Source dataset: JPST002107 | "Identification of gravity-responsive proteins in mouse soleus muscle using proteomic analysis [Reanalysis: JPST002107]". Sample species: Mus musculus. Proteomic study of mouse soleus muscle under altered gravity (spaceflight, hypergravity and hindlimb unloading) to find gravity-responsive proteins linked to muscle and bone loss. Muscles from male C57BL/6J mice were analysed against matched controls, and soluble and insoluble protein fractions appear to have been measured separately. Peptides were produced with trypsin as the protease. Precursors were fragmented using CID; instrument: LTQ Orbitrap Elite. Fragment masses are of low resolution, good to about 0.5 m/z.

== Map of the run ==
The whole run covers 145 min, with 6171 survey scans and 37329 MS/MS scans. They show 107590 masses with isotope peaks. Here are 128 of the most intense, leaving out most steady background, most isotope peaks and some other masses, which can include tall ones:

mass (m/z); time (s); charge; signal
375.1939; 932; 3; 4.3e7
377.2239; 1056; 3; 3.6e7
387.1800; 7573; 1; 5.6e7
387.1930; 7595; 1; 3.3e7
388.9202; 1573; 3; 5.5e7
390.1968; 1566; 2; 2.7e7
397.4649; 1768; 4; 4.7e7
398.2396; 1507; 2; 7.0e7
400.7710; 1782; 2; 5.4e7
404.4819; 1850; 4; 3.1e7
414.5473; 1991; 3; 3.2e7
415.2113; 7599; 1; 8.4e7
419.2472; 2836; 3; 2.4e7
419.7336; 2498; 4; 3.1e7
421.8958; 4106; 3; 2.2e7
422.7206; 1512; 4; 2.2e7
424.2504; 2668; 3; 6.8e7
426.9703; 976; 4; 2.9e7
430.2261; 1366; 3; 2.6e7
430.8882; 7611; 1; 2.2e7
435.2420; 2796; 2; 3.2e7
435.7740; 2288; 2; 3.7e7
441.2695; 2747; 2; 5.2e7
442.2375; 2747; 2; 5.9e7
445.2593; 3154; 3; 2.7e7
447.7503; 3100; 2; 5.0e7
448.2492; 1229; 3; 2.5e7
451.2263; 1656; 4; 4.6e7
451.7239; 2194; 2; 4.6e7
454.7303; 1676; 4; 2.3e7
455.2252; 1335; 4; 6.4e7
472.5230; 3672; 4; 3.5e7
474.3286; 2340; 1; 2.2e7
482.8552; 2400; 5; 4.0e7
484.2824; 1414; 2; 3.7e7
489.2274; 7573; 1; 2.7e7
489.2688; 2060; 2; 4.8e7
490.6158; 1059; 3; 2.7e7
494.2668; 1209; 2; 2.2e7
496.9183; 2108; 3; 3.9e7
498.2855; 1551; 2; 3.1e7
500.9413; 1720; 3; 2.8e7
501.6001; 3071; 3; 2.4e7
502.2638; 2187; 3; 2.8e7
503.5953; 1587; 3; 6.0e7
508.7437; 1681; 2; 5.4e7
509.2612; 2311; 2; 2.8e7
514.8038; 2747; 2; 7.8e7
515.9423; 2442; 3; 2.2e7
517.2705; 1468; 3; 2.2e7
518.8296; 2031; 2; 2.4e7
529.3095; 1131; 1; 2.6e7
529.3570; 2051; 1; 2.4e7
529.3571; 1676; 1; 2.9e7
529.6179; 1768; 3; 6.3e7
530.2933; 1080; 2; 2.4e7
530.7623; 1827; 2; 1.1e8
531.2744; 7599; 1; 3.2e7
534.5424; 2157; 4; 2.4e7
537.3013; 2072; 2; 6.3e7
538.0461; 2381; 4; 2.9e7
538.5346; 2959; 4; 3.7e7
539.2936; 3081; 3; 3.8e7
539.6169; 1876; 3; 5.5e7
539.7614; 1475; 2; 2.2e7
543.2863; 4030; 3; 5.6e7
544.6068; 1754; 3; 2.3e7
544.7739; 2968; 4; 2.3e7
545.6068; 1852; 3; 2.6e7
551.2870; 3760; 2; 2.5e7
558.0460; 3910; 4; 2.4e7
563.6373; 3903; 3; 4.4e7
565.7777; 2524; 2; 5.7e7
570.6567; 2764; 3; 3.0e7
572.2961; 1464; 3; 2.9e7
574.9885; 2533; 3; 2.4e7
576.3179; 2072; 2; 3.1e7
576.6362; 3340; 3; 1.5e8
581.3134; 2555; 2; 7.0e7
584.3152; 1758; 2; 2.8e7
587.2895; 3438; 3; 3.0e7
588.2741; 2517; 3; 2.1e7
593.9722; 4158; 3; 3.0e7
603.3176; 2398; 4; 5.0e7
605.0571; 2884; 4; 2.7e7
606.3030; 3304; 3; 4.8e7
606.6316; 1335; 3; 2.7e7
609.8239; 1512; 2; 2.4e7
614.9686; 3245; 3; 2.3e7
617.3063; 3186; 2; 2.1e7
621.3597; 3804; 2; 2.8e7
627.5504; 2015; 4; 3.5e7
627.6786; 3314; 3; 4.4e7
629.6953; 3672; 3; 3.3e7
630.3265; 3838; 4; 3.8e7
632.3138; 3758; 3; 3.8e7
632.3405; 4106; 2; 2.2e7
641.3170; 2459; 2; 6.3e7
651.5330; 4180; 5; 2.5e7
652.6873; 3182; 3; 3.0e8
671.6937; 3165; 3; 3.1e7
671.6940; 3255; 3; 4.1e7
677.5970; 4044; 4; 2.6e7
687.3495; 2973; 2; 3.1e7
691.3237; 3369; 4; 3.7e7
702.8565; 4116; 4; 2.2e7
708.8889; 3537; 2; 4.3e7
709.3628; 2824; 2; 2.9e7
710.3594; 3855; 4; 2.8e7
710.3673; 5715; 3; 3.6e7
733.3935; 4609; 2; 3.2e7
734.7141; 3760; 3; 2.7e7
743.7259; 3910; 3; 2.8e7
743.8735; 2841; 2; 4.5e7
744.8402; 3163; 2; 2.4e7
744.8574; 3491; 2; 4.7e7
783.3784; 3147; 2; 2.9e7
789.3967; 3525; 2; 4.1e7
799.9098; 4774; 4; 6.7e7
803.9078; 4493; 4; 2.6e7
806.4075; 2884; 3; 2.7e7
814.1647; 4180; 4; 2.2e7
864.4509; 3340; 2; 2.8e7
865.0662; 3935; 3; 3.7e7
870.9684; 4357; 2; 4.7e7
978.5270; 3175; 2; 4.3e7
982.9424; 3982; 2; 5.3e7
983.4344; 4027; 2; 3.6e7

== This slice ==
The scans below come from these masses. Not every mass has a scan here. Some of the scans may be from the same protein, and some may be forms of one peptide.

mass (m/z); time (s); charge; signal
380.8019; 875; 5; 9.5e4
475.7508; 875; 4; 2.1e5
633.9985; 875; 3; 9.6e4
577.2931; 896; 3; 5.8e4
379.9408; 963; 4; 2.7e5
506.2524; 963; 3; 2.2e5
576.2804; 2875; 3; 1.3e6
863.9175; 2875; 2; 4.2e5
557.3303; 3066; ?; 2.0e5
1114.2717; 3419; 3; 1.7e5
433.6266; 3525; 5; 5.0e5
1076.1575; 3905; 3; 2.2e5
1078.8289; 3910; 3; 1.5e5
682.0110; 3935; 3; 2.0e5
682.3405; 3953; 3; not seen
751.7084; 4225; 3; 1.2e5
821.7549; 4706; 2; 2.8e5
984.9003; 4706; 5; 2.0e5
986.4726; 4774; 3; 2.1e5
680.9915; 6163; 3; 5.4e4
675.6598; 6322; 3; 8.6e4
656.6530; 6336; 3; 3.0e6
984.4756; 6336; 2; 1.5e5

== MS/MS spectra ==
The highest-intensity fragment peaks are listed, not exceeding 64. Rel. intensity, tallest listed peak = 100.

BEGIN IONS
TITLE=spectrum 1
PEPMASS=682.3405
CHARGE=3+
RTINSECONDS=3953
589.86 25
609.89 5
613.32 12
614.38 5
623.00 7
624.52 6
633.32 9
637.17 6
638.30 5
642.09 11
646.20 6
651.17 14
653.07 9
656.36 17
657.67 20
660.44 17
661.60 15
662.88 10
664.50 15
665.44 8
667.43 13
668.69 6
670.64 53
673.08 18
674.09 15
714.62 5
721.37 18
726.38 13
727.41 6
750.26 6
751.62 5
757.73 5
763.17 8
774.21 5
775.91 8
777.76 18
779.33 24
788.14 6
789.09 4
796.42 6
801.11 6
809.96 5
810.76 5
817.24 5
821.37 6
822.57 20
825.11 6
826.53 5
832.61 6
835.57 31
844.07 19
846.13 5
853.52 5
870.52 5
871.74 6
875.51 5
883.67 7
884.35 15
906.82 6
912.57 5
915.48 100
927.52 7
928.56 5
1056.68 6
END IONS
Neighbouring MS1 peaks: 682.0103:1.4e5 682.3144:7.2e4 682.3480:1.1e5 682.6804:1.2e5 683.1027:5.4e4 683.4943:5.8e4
Top hit: SKC(+57.02)DITGLIEGQ(+0.98)EYKFR (confidence 0.55)
Identified fragments:
- 613.32: y4
- 670.64: y11++
- 721.37: y12++
- 835.57: y14++
- 915.48: y15++
- 875.51: b8
- 614.38: y4 M+1

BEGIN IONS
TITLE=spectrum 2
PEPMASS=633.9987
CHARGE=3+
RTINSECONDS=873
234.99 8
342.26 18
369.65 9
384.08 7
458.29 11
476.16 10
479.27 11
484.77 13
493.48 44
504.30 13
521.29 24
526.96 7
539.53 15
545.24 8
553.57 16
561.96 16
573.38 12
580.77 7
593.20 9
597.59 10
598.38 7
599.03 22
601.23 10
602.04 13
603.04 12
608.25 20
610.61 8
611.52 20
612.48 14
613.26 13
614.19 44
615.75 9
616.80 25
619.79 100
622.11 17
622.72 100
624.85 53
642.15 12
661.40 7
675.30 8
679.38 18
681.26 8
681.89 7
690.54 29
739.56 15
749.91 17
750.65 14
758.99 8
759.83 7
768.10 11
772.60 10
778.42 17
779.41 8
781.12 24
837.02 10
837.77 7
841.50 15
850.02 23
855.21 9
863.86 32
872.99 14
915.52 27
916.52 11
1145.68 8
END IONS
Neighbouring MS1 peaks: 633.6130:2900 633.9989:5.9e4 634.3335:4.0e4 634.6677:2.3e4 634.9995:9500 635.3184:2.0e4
Top hit: ARRHPHTEHVQQTFR (confidence 0.99)
Identified fragments:
- 679.38: y5
- 778.42: y6
- 915.52: y7
- 458.29: y7++
- 1145.68: y9
- 573.38: y9++
- 642.15: y10++
- 690.54: y11++
- 758.99: y12++
- 837.02: y13++
- 610.61: y14+++
- 384.08: b3
- 521.29: b4
- 561.96: b9++
- 611.52: b10++
- 675.30: b11++
- 739.56: b12++
- 526.96: b13+++
- 863.86: b14++
- 661.40: y5-H2O
- 681.26: y11-H2O++
- 504.30: b4-NH3
- 781.12: b13-H2O++
- 493.48: b8++ or b12+++
- 779.41: y6 M+1
- 916.52: y7 M+1

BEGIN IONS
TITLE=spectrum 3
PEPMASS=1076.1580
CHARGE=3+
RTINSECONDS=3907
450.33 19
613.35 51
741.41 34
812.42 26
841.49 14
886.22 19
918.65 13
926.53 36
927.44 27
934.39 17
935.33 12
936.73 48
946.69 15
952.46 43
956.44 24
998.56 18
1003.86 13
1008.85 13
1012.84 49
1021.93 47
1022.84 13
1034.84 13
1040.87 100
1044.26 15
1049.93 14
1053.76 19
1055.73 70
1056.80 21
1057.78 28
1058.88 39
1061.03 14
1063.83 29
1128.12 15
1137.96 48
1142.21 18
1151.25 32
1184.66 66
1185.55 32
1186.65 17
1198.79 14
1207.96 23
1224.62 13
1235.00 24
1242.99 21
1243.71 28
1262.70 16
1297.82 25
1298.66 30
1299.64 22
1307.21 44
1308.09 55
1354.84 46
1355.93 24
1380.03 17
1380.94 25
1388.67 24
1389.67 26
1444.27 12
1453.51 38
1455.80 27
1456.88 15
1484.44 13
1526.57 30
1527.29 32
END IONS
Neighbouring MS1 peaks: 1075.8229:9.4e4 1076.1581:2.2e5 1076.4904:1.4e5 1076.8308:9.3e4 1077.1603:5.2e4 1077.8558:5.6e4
Top hit: C(+57.02)NTTPHQIPQEEYTATGLEENAQYQFR at M+1 (confidence 0.85)
Identified fragments:
- 450.33: y3
- 613.35: y4
- 741.41: y5
- 812.42: y6
- 926.53: y7
- 1055.73: y8
- 1184.66: y9
- 1297.82: y10
- 1354.84: y11
- 1455.80: y12
- 1137.96: y19++
- 952.46: b8
- 886.22: b15++
- 936.73: b16++
- 1021.93: b18++
- 1242.99: b22++
- 1307.21: b23++
- 1388.67: b24++
- 1526.57: b26++
- 841.49: b14-H2O++
- 1198.79: b21-H2O++
- 927.44: y7 M+1
- 1056.80: y8 M+1
- 1185.55: y9 M+1
- 1355.93: y11 M+1
- 1456.88: y12 M+1

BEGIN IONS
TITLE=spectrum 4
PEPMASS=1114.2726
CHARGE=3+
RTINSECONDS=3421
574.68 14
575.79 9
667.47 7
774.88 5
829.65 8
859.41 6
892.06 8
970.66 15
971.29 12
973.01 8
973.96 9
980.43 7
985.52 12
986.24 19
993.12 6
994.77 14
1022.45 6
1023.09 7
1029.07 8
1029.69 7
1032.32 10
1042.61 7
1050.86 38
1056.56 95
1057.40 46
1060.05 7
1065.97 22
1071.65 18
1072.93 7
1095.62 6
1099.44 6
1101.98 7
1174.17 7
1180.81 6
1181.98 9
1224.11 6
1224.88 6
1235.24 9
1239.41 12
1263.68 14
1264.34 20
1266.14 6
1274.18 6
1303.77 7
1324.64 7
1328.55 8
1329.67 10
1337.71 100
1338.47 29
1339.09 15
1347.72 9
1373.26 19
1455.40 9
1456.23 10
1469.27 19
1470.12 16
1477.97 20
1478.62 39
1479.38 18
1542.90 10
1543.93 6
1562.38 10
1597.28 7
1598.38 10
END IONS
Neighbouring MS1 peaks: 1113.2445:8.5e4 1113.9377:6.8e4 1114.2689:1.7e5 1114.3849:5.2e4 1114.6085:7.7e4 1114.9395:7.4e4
Top hit: no reliable match

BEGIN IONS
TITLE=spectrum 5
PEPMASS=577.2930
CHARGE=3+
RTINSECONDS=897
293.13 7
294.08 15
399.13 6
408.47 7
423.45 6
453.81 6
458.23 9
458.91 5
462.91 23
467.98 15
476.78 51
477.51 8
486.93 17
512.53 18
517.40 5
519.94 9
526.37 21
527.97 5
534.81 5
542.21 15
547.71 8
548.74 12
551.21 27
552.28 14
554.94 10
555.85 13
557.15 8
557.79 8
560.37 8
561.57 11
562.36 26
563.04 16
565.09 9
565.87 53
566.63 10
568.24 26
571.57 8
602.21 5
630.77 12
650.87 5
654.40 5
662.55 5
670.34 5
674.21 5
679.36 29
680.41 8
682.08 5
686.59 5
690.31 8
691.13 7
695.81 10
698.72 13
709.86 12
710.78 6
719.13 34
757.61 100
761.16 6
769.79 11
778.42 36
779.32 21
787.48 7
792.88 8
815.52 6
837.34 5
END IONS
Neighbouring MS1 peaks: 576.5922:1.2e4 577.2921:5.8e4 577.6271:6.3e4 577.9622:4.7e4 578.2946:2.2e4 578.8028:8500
Against scan 2, the neutral mass is about 170.12 Da lighter. The peaks in common include scan 2's y5 and y7++. Moved by the same mass, divided by the ion's charge: that scan's b9++ to 476.78 (b7++ here), b10++ to 526.37 (b8++ here), b12++ to 654.40 (b10++ here).
Top hit: RHPH(+57.02)TEHVQQTFR (confidence 0.55); or RHPHTE(+57.02)HVQQTFR (confidence 0.05)
Identified fragments for the leading candidate:
- 551.21: y4
- 679.36: y5
- 458.23: y7++
- 670.34: y10++
- 719.13: y11++
- 294.08: b2
- 815.52: b6
- 476.78: b7++
- 526.37: b8++
- 654.40: b10++
- 568.24: b4-NH3
- 778.42: y6 or b12++
- 680.41: y5 M+1

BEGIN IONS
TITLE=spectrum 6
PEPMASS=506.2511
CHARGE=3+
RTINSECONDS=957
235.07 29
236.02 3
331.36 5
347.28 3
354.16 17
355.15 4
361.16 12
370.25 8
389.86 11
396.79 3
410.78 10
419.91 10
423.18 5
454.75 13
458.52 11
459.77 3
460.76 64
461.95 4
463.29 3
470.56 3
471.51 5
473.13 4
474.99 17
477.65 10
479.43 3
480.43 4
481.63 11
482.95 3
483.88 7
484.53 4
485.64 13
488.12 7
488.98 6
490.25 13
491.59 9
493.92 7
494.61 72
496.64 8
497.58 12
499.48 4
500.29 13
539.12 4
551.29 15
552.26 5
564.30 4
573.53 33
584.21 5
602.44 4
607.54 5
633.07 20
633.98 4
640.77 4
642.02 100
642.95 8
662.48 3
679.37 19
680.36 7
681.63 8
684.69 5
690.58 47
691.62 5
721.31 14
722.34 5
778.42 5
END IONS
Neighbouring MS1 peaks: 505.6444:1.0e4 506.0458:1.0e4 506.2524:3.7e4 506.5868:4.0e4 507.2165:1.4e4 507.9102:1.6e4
Relative to scan 2, this peptide measures about 383.24 Da lighter. Shared peaks include scan 2's y5, y6, y7++, y9++, y10++ and y11++. Moved by the same mass, divided by the ion's charge: that scan's b10++ to 419.91 (b7++ here).
Top hit: HPHTEHVQQTFR (confidence 0.99)
Identified fragments:
- 423.18: y3
- 551.29: y4
- 679.37: y5
- 778.42: y6
- 389.86: y6++
- 458.52: y7++
- 573.53: y9++
- 642.02: y10++
- 690.58: y11++
- 460.76: y11+++
- 235.07: b2
- 473.13: b4
- 419.91: b7++
- 354.16: b3-H2O
- 584.21: b5-H2O
- 721.31: b6-H2O
- 361.16: b6-H2O++
- 410.78: b7-H2O++
- 500.29: p-H2O+++
- 355.15: b3-H2O M+1
- 552.26: y4 M+1
- 680.36: y5 M+1
- 722.34: b6-H2O M+1

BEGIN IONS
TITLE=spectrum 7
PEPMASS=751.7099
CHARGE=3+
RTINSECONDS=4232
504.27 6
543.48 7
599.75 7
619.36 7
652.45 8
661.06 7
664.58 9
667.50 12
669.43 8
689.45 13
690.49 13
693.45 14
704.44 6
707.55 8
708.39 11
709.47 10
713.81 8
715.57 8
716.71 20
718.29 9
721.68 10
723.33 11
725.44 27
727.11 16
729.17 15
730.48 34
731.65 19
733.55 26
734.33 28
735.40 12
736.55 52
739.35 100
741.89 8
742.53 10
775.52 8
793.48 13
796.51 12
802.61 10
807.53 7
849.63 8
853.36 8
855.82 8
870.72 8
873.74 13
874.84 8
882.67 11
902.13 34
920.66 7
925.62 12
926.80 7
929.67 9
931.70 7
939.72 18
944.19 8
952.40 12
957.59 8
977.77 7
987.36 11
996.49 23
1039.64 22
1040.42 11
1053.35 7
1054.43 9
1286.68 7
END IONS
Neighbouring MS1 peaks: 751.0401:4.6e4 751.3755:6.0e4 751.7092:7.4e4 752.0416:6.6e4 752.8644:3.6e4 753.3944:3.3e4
Top hit: QRQVTEITEIEEEYEISR at M+1 (confidence 0.99)
Identified fragments:
- 504.27: y4
- 667.50: y5
- 796.51: y6
- 925.62: y7
- 920.66: y15++
- 742.53: b6
- 543.48: b9++
- 664.58: b11++
- 729.17: b12++
- 793.48: b13++
- 939.72: b15++
- 1039.64: b17++
- 725.44: b6-NH3
- 926.80: y7 M+1

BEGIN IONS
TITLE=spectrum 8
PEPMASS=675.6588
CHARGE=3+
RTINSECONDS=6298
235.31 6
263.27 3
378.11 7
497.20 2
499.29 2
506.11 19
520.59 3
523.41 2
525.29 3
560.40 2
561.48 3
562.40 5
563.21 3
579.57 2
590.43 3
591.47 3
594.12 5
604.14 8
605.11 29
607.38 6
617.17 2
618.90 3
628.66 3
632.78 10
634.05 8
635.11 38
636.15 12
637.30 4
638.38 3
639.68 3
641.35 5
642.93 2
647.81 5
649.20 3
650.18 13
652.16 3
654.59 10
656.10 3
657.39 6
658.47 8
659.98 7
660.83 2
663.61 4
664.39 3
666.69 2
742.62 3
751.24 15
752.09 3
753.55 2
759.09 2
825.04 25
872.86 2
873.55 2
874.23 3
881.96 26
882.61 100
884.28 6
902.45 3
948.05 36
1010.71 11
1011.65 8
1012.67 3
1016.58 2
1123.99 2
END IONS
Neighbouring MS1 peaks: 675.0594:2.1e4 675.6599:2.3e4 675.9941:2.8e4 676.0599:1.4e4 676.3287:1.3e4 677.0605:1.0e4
Top hit: MMDFETFLPMLQH(+57.02)ISK (confidence 0.30); or MMDFETFLPM(+57.02)LQHISK (confidence 0.05)
Identified fragments for the leading candidate:
- 1010.71: y8
- 506.11: y8++
- 562.40: y9++
- 751.24: y12++
- 881.96: y14++
- 263.27: b2
- 378.11: b3
- 525.29: b4
- 654.59: b5
- 902.45: b7
- 235.31: a2
- 1011.65: y8 M+1

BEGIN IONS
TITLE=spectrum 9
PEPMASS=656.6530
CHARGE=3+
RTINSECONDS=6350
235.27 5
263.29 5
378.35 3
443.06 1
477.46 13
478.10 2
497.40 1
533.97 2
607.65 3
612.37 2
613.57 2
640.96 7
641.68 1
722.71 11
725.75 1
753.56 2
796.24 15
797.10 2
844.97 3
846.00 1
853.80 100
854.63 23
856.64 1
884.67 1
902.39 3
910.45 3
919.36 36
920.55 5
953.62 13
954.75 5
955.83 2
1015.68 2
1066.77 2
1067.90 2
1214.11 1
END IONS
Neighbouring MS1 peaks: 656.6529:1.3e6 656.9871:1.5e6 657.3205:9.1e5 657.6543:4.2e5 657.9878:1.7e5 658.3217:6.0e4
Top hit: MMDFETFLPMLQHISK (confidence 0.99)
Identified fragments:
- 953.62: y8
- 477.46: y8++
- 1066.77: y9
- 607.65: y10++
- 722.71: y12++
- 796.24: y13++
- 853.80: y14++
- 919.36: y15++
- 263.29: b2
- 378.35: b3
- 902.39: b7
- 1015.68: b8
- 235.27: a2
- 954.75: y8 M+1

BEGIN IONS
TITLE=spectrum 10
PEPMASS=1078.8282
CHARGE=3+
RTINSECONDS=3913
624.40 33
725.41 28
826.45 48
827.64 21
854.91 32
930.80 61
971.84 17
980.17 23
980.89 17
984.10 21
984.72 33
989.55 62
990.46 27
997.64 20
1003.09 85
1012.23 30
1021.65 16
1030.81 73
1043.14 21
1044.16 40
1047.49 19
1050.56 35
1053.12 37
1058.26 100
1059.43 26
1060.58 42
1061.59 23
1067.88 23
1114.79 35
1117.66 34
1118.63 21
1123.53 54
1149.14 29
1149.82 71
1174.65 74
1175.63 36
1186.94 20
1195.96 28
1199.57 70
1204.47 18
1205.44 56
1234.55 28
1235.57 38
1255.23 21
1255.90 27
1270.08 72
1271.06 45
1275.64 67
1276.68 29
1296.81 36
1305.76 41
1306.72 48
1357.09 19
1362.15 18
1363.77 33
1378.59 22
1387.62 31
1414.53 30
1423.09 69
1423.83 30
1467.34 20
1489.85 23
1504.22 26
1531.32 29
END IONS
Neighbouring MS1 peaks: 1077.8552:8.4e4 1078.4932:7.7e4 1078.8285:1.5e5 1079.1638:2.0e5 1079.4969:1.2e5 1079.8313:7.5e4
Top hit: AVC(+57.02)TN(+0.98)YKGEASDYATLDVTGGAYTTYASQR (confidence 0.45); or AVC(+57.02)TNYKGEASDYATLDVTGGAYTTYASQR at M+1 (confidence 0.05)
Identified fragments for the leading candidate:
- 624.40: y5
- 725.41: y6
- 826.45: y7
- 989.55: y8
- 1060.58: y9
- 1117.66: y10
- 1174.65: y11
- 1275.64: y12
- 1489.85: y14
- 930.80: b17++
- 980.89: b18++
- 1123.53: b22++
- 1205.44: b23++
- 1255.90: b24++
- 1387.62: b26++
- 1423.09: b27++
- 827.64: y7 M+1
- 990.46: y8 M+1
- 1061.59: y9 M+1
- 1118.63: y10 M+1
- 1175.63: y11 M+1
- 1276.68: y12 M+1

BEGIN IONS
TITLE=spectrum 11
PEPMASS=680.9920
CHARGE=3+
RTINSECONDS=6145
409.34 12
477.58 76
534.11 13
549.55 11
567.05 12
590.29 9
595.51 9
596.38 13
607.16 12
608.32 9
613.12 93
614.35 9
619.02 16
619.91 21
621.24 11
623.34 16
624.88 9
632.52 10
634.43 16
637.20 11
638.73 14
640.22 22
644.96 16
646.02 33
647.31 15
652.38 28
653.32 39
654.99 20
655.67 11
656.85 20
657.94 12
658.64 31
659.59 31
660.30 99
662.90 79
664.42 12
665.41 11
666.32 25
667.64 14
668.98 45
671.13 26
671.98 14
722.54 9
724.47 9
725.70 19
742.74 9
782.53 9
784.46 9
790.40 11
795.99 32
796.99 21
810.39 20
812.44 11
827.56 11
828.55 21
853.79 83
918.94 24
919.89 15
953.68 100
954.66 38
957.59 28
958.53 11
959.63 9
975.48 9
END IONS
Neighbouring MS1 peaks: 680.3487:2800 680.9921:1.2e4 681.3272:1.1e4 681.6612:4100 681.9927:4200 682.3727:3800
Against scan 9, this peptide measures about 73.02 Da heavier. Shared peaks include scan 9's y8, y8++, y12++, y13++, y14++ and y15++. Moved by the same mass: that scan's b7 to 975.48.
Top hit: (+57.02)-M(+15.99)MDFETFLPMLQHISK (confidence 0.55); or (+57.02)-MM(+15.99)DFETFLPMLQHISK (confidence 0.30); or M(+15.99)M(+57.02)DFETFLPMLQHISK (confidence 0.05)
Identified fragments for the leading candidate:
- 953.68: y8
- 477.58: y8++
- 534.11: y9++
- 722.54: y12++
- 795.99: y13++
- 853.79: y14++
- 918.94: y15++
- 613.12: y15+++
- 975.48: b7
- 954.66: y8 M+1

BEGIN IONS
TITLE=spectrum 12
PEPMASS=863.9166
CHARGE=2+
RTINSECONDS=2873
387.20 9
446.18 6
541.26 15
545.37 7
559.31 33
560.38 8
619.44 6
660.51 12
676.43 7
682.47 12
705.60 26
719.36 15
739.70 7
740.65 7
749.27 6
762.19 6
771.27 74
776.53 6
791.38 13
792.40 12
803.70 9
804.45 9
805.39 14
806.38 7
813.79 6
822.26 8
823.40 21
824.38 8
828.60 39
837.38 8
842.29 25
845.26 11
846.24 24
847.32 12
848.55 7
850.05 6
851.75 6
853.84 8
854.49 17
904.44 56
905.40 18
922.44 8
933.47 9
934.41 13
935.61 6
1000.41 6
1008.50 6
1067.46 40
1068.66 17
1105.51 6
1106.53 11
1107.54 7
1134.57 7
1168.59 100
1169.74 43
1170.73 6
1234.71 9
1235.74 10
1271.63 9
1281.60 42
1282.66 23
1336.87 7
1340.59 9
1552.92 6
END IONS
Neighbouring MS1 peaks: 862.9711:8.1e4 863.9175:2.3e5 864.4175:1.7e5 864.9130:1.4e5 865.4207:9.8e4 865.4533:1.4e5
Top hit: GEMKITYGQC(+57.02)GDVLR (confidence 0.99)
Identified fragments:
- 387.20: y3
- 719.36: y6
- 904.44: y8
- 1067.46: y9
- 1168.59: y10
- 1281.60: y11
- 705.60: y12++
- 771.27: y13++
- 446.18: b4
- 660.51: b6
- 823.40: b7
- 1008.50: b9
- 1340.59: b12
- 1552.92: b14
- 541.26: b5-H2O
- 805.39: b7-H2O
- 559.31: y5 or b5
- 824.38: b7 M+1
- 905.40: y8 M+1
- 1068.66: y9 M+1
- 1169.74: y10 M+1
- 1282.66: y11 M+1

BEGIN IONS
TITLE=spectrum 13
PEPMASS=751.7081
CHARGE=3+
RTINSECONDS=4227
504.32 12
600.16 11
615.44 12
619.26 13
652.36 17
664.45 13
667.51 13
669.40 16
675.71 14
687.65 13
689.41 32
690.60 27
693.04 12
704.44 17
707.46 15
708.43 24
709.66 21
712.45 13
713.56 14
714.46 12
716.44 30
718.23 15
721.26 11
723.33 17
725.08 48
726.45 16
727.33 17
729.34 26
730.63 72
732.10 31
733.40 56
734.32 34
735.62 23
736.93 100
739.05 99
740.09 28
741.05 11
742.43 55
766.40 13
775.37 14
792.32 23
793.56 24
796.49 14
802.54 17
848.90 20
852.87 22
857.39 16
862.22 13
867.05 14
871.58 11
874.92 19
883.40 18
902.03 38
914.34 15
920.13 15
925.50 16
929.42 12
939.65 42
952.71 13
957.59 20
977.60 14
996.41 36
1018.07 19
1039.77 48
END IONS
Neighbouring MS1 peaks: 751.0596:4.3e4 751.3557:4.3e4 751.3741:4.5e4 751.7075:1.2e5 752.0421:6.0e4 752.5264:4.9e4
Top hit: QRQVTEITEIEEEYEISR at M+1 (confidence 0.99)
Identified fragments:
- 504.32: y4
- 667.51: y5
- 796.49: y6
- 925.50: y7
- 742.43: b6
- 600.16: b10++
- 664.45: b11++
- 793.56: b13++
- 874.92: b14++
- 939.65: b15++
- 996.41: b16++
- 1039.77: b17++

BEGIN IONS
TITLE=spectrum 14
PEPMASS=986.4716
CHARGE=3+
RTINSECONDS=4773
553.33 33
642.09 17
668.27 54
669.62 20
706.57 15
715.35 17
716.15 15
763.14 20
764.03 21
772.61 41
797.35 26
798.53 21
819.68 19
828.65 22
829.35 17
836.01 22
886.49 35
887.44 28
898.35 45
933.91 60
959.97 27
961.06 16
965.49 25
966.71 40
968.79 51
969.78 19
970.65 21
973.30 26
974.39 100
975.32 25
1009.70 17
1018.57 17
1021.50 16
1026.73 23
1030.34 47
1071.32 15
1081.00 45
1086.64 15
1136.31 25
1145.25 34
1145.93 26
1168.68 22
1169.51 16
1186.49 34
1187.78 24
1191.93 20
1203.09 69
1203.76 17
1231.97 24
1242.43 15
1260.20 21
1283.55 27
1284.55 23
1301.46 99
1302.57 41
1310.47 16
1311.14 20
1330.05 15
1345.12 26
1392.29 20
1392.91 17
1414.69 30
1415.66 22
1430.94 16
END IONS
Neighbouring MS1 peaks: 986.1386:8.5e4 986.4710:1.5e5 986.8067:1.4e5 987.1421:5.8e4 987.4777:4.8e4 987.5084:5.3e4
Top hit: IHYTN(+0.98)TSGVLTLEILDC(+57.02)QTEDGGTYR (confidence 0.50); or IHYTNTSGVLTLEILDC(+57.02)QTEDGGTYR at M+1 (confidence 0.05)
Identified fragments for the leading candidate:
- 553.33: y5
- 668.27: y6
- 797.35: y7
- 898.35: y8
- 1186.49: y10
- 1301.46: y11
- 1414.69: y12
- 974.39: b9
- 772.61: b14++
- 886.49: b16++
- 966.71: b17++
- 1030.34: b18++
- 1081.00: b19++
- 1203.09: b21++
- 1260.20: b23++
- 1392.29: b25++
- 1021.50: b18-H2O++
- 829.35: y14++ or b15++
- 1283.55: b12-H2O or y11-H2O
- 975.32: b9 M+1
- 1302.57: y11 M+1
- 1415.66: y12 M+1

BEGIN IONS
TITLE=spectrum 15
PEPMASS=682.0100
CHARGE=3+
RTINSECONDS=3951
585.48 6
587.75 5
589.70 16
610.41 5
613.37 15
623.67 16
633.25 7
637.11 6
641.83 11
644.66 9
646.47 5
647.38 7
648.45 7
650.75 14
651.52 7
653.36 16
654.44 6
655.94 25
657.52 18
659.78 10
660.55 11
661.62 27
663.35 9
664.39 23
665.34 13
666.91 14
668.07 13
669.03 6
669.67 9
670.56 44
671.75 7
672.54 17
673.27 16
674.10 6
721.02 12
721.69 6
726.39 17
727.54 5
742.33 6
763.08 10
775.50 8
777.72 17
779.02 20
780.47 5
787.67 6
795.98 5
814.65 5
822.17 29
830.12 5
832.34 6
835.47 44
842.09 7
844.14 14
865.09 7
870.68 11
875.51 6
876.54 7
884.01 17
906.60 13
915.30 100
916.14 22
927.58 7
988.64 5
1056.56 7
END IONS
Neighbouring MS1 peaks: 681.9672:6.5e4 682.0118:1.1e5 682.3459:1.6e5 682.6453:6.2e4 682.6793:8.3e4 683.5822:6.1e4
Top hit: SKC(+57.02)DITGLIEGQEYKFR (confidence 0.99)
Identified fragments:
- 613.37: y4
- 742.33: y5
- 927.58: y7
- 1056.56: y8
- 585.48: y9++
- 641.83: y10++
- 670.56: y11++
- 721.02: y12++
- 777.72: y13++
- 915.30: y15++
- 875.51: b8
- 988.64: b9
- 587.75: b11++

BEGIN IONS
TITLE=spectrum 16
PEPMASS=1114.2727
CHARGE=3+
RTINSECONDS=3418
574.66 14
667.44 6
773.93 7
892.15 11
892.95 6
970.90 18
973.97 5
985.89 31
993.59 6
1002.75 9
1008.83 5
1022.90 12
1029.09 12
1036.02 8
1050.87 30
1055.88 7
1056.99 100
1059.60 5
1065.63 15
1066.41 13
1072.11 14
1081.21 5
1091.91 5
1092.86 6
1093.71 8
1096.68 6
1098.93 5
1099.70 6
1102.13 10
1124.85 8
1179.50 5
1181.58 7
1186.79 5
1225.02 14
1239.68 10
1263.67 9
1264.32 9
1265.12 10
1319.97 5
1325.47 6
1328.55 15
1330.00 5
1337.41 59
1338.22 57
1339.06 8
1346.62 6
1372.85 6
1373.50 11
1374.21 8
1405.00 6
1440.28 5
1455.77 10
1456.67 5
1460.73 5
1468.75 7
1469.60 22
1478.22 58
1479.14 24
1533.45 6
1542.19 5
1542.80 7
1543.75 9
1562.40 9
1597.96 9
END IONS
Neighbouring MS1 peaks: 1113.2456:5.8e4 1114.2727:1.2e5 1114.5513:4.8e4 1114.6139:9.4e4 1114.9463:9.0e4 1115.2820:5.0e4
Top hit: no reliable match

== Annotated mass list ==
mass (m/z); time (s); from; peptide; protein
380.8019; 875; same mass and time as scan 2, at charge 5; ARRHPHTEHVQQTFR; Hspb7
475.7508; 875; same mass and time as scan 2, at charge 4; ARRHPHTEHVQQTFR; Hspb7
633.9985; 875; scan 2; ARRHPHTEHVQQTFR; Hspb7
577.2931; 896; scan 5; RHPH(+57.02)TEHVQQTFR (uncertain); Hspb7, if the peptide is right
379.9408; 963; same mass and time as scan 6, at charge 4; HPHTEHVQQTFR; Hspb7
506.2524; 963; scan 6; HPHTEHVQQTFR; Hspb7
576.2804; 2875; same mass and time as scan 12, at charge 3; GEMKITYGQC(+57.02)GDVLR; Myl3 (or a close relative)
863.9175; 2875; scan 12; GEMKITYGQC(+57.02)GDVLR; Myl3 (or a close relative)
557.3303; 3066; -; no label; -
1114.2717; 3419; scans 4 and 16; no label; -
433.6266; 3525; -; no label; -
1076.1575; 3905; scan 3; C(+57.02)NTTPHQIPQEEYTATGLEENAQYQFR at M+1; Ttn
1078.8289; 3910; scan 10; AVC(+57.02)TN(+0.98)YKGEASDYATLDVTGGAYTTYASQR (only a guess); Ttn, if the peptide is right
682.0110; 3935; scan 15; SKC(+57.02)DITGLIEGQEYKFR; Ttn
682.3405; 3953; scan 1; SKC(+57.02)DITGLIEGQ(+0.98)EYKFR (uncertain); Ttn, if the peptide is right
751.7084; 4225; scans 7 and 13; QRQVTEITEIEEEYEISR at M+1; Ttn
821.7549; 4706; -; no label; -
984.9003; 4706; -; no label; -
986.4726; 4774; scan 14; IHYTN(+0.98)TSGVLTLEILDC(+57.02)QTEDGGTYR (only a guess); Ttn, if the peptide is right
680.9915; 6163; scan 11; (+57.02)-M(+15.99)MDFETFLPMLQHISK (site uncertain); Myl3
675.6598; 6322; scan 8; MMDFETFLPMLQH(+57.02)ISK (only a guess); Myl3, if the peptide is right
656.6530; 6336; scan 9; MMDFETFLPMLQHISK; Myl3
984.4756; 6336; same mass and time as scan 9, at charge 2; MMDFETFLPMLQHISK; Myl3

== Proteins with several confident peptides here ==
- Scans 2 and 6: 2 peptides of Heat shock protein beta-7 (Hspb7, P35385). These scans cover residues 150-164 of its 169 residues. Scan 5 may belong here too.
- Scans 3, 7, 13 and 15: 3 peptides of Titin (Ttn, A2ASS6). These scans cover residues 17041-17057, 21028-21054 and 34027-34044 of its 35213 residues. Scans 1, 10 and 14 may belong here too.
- Scans 9, 11 and 12: 2 peptides of Myosin light chain 3 (Myl3, P09542). These scans cover residues 76-90 and 117-132 of its 204 residues. 1 of the peptides could also come from a close relative. Scan 8 may belong here too.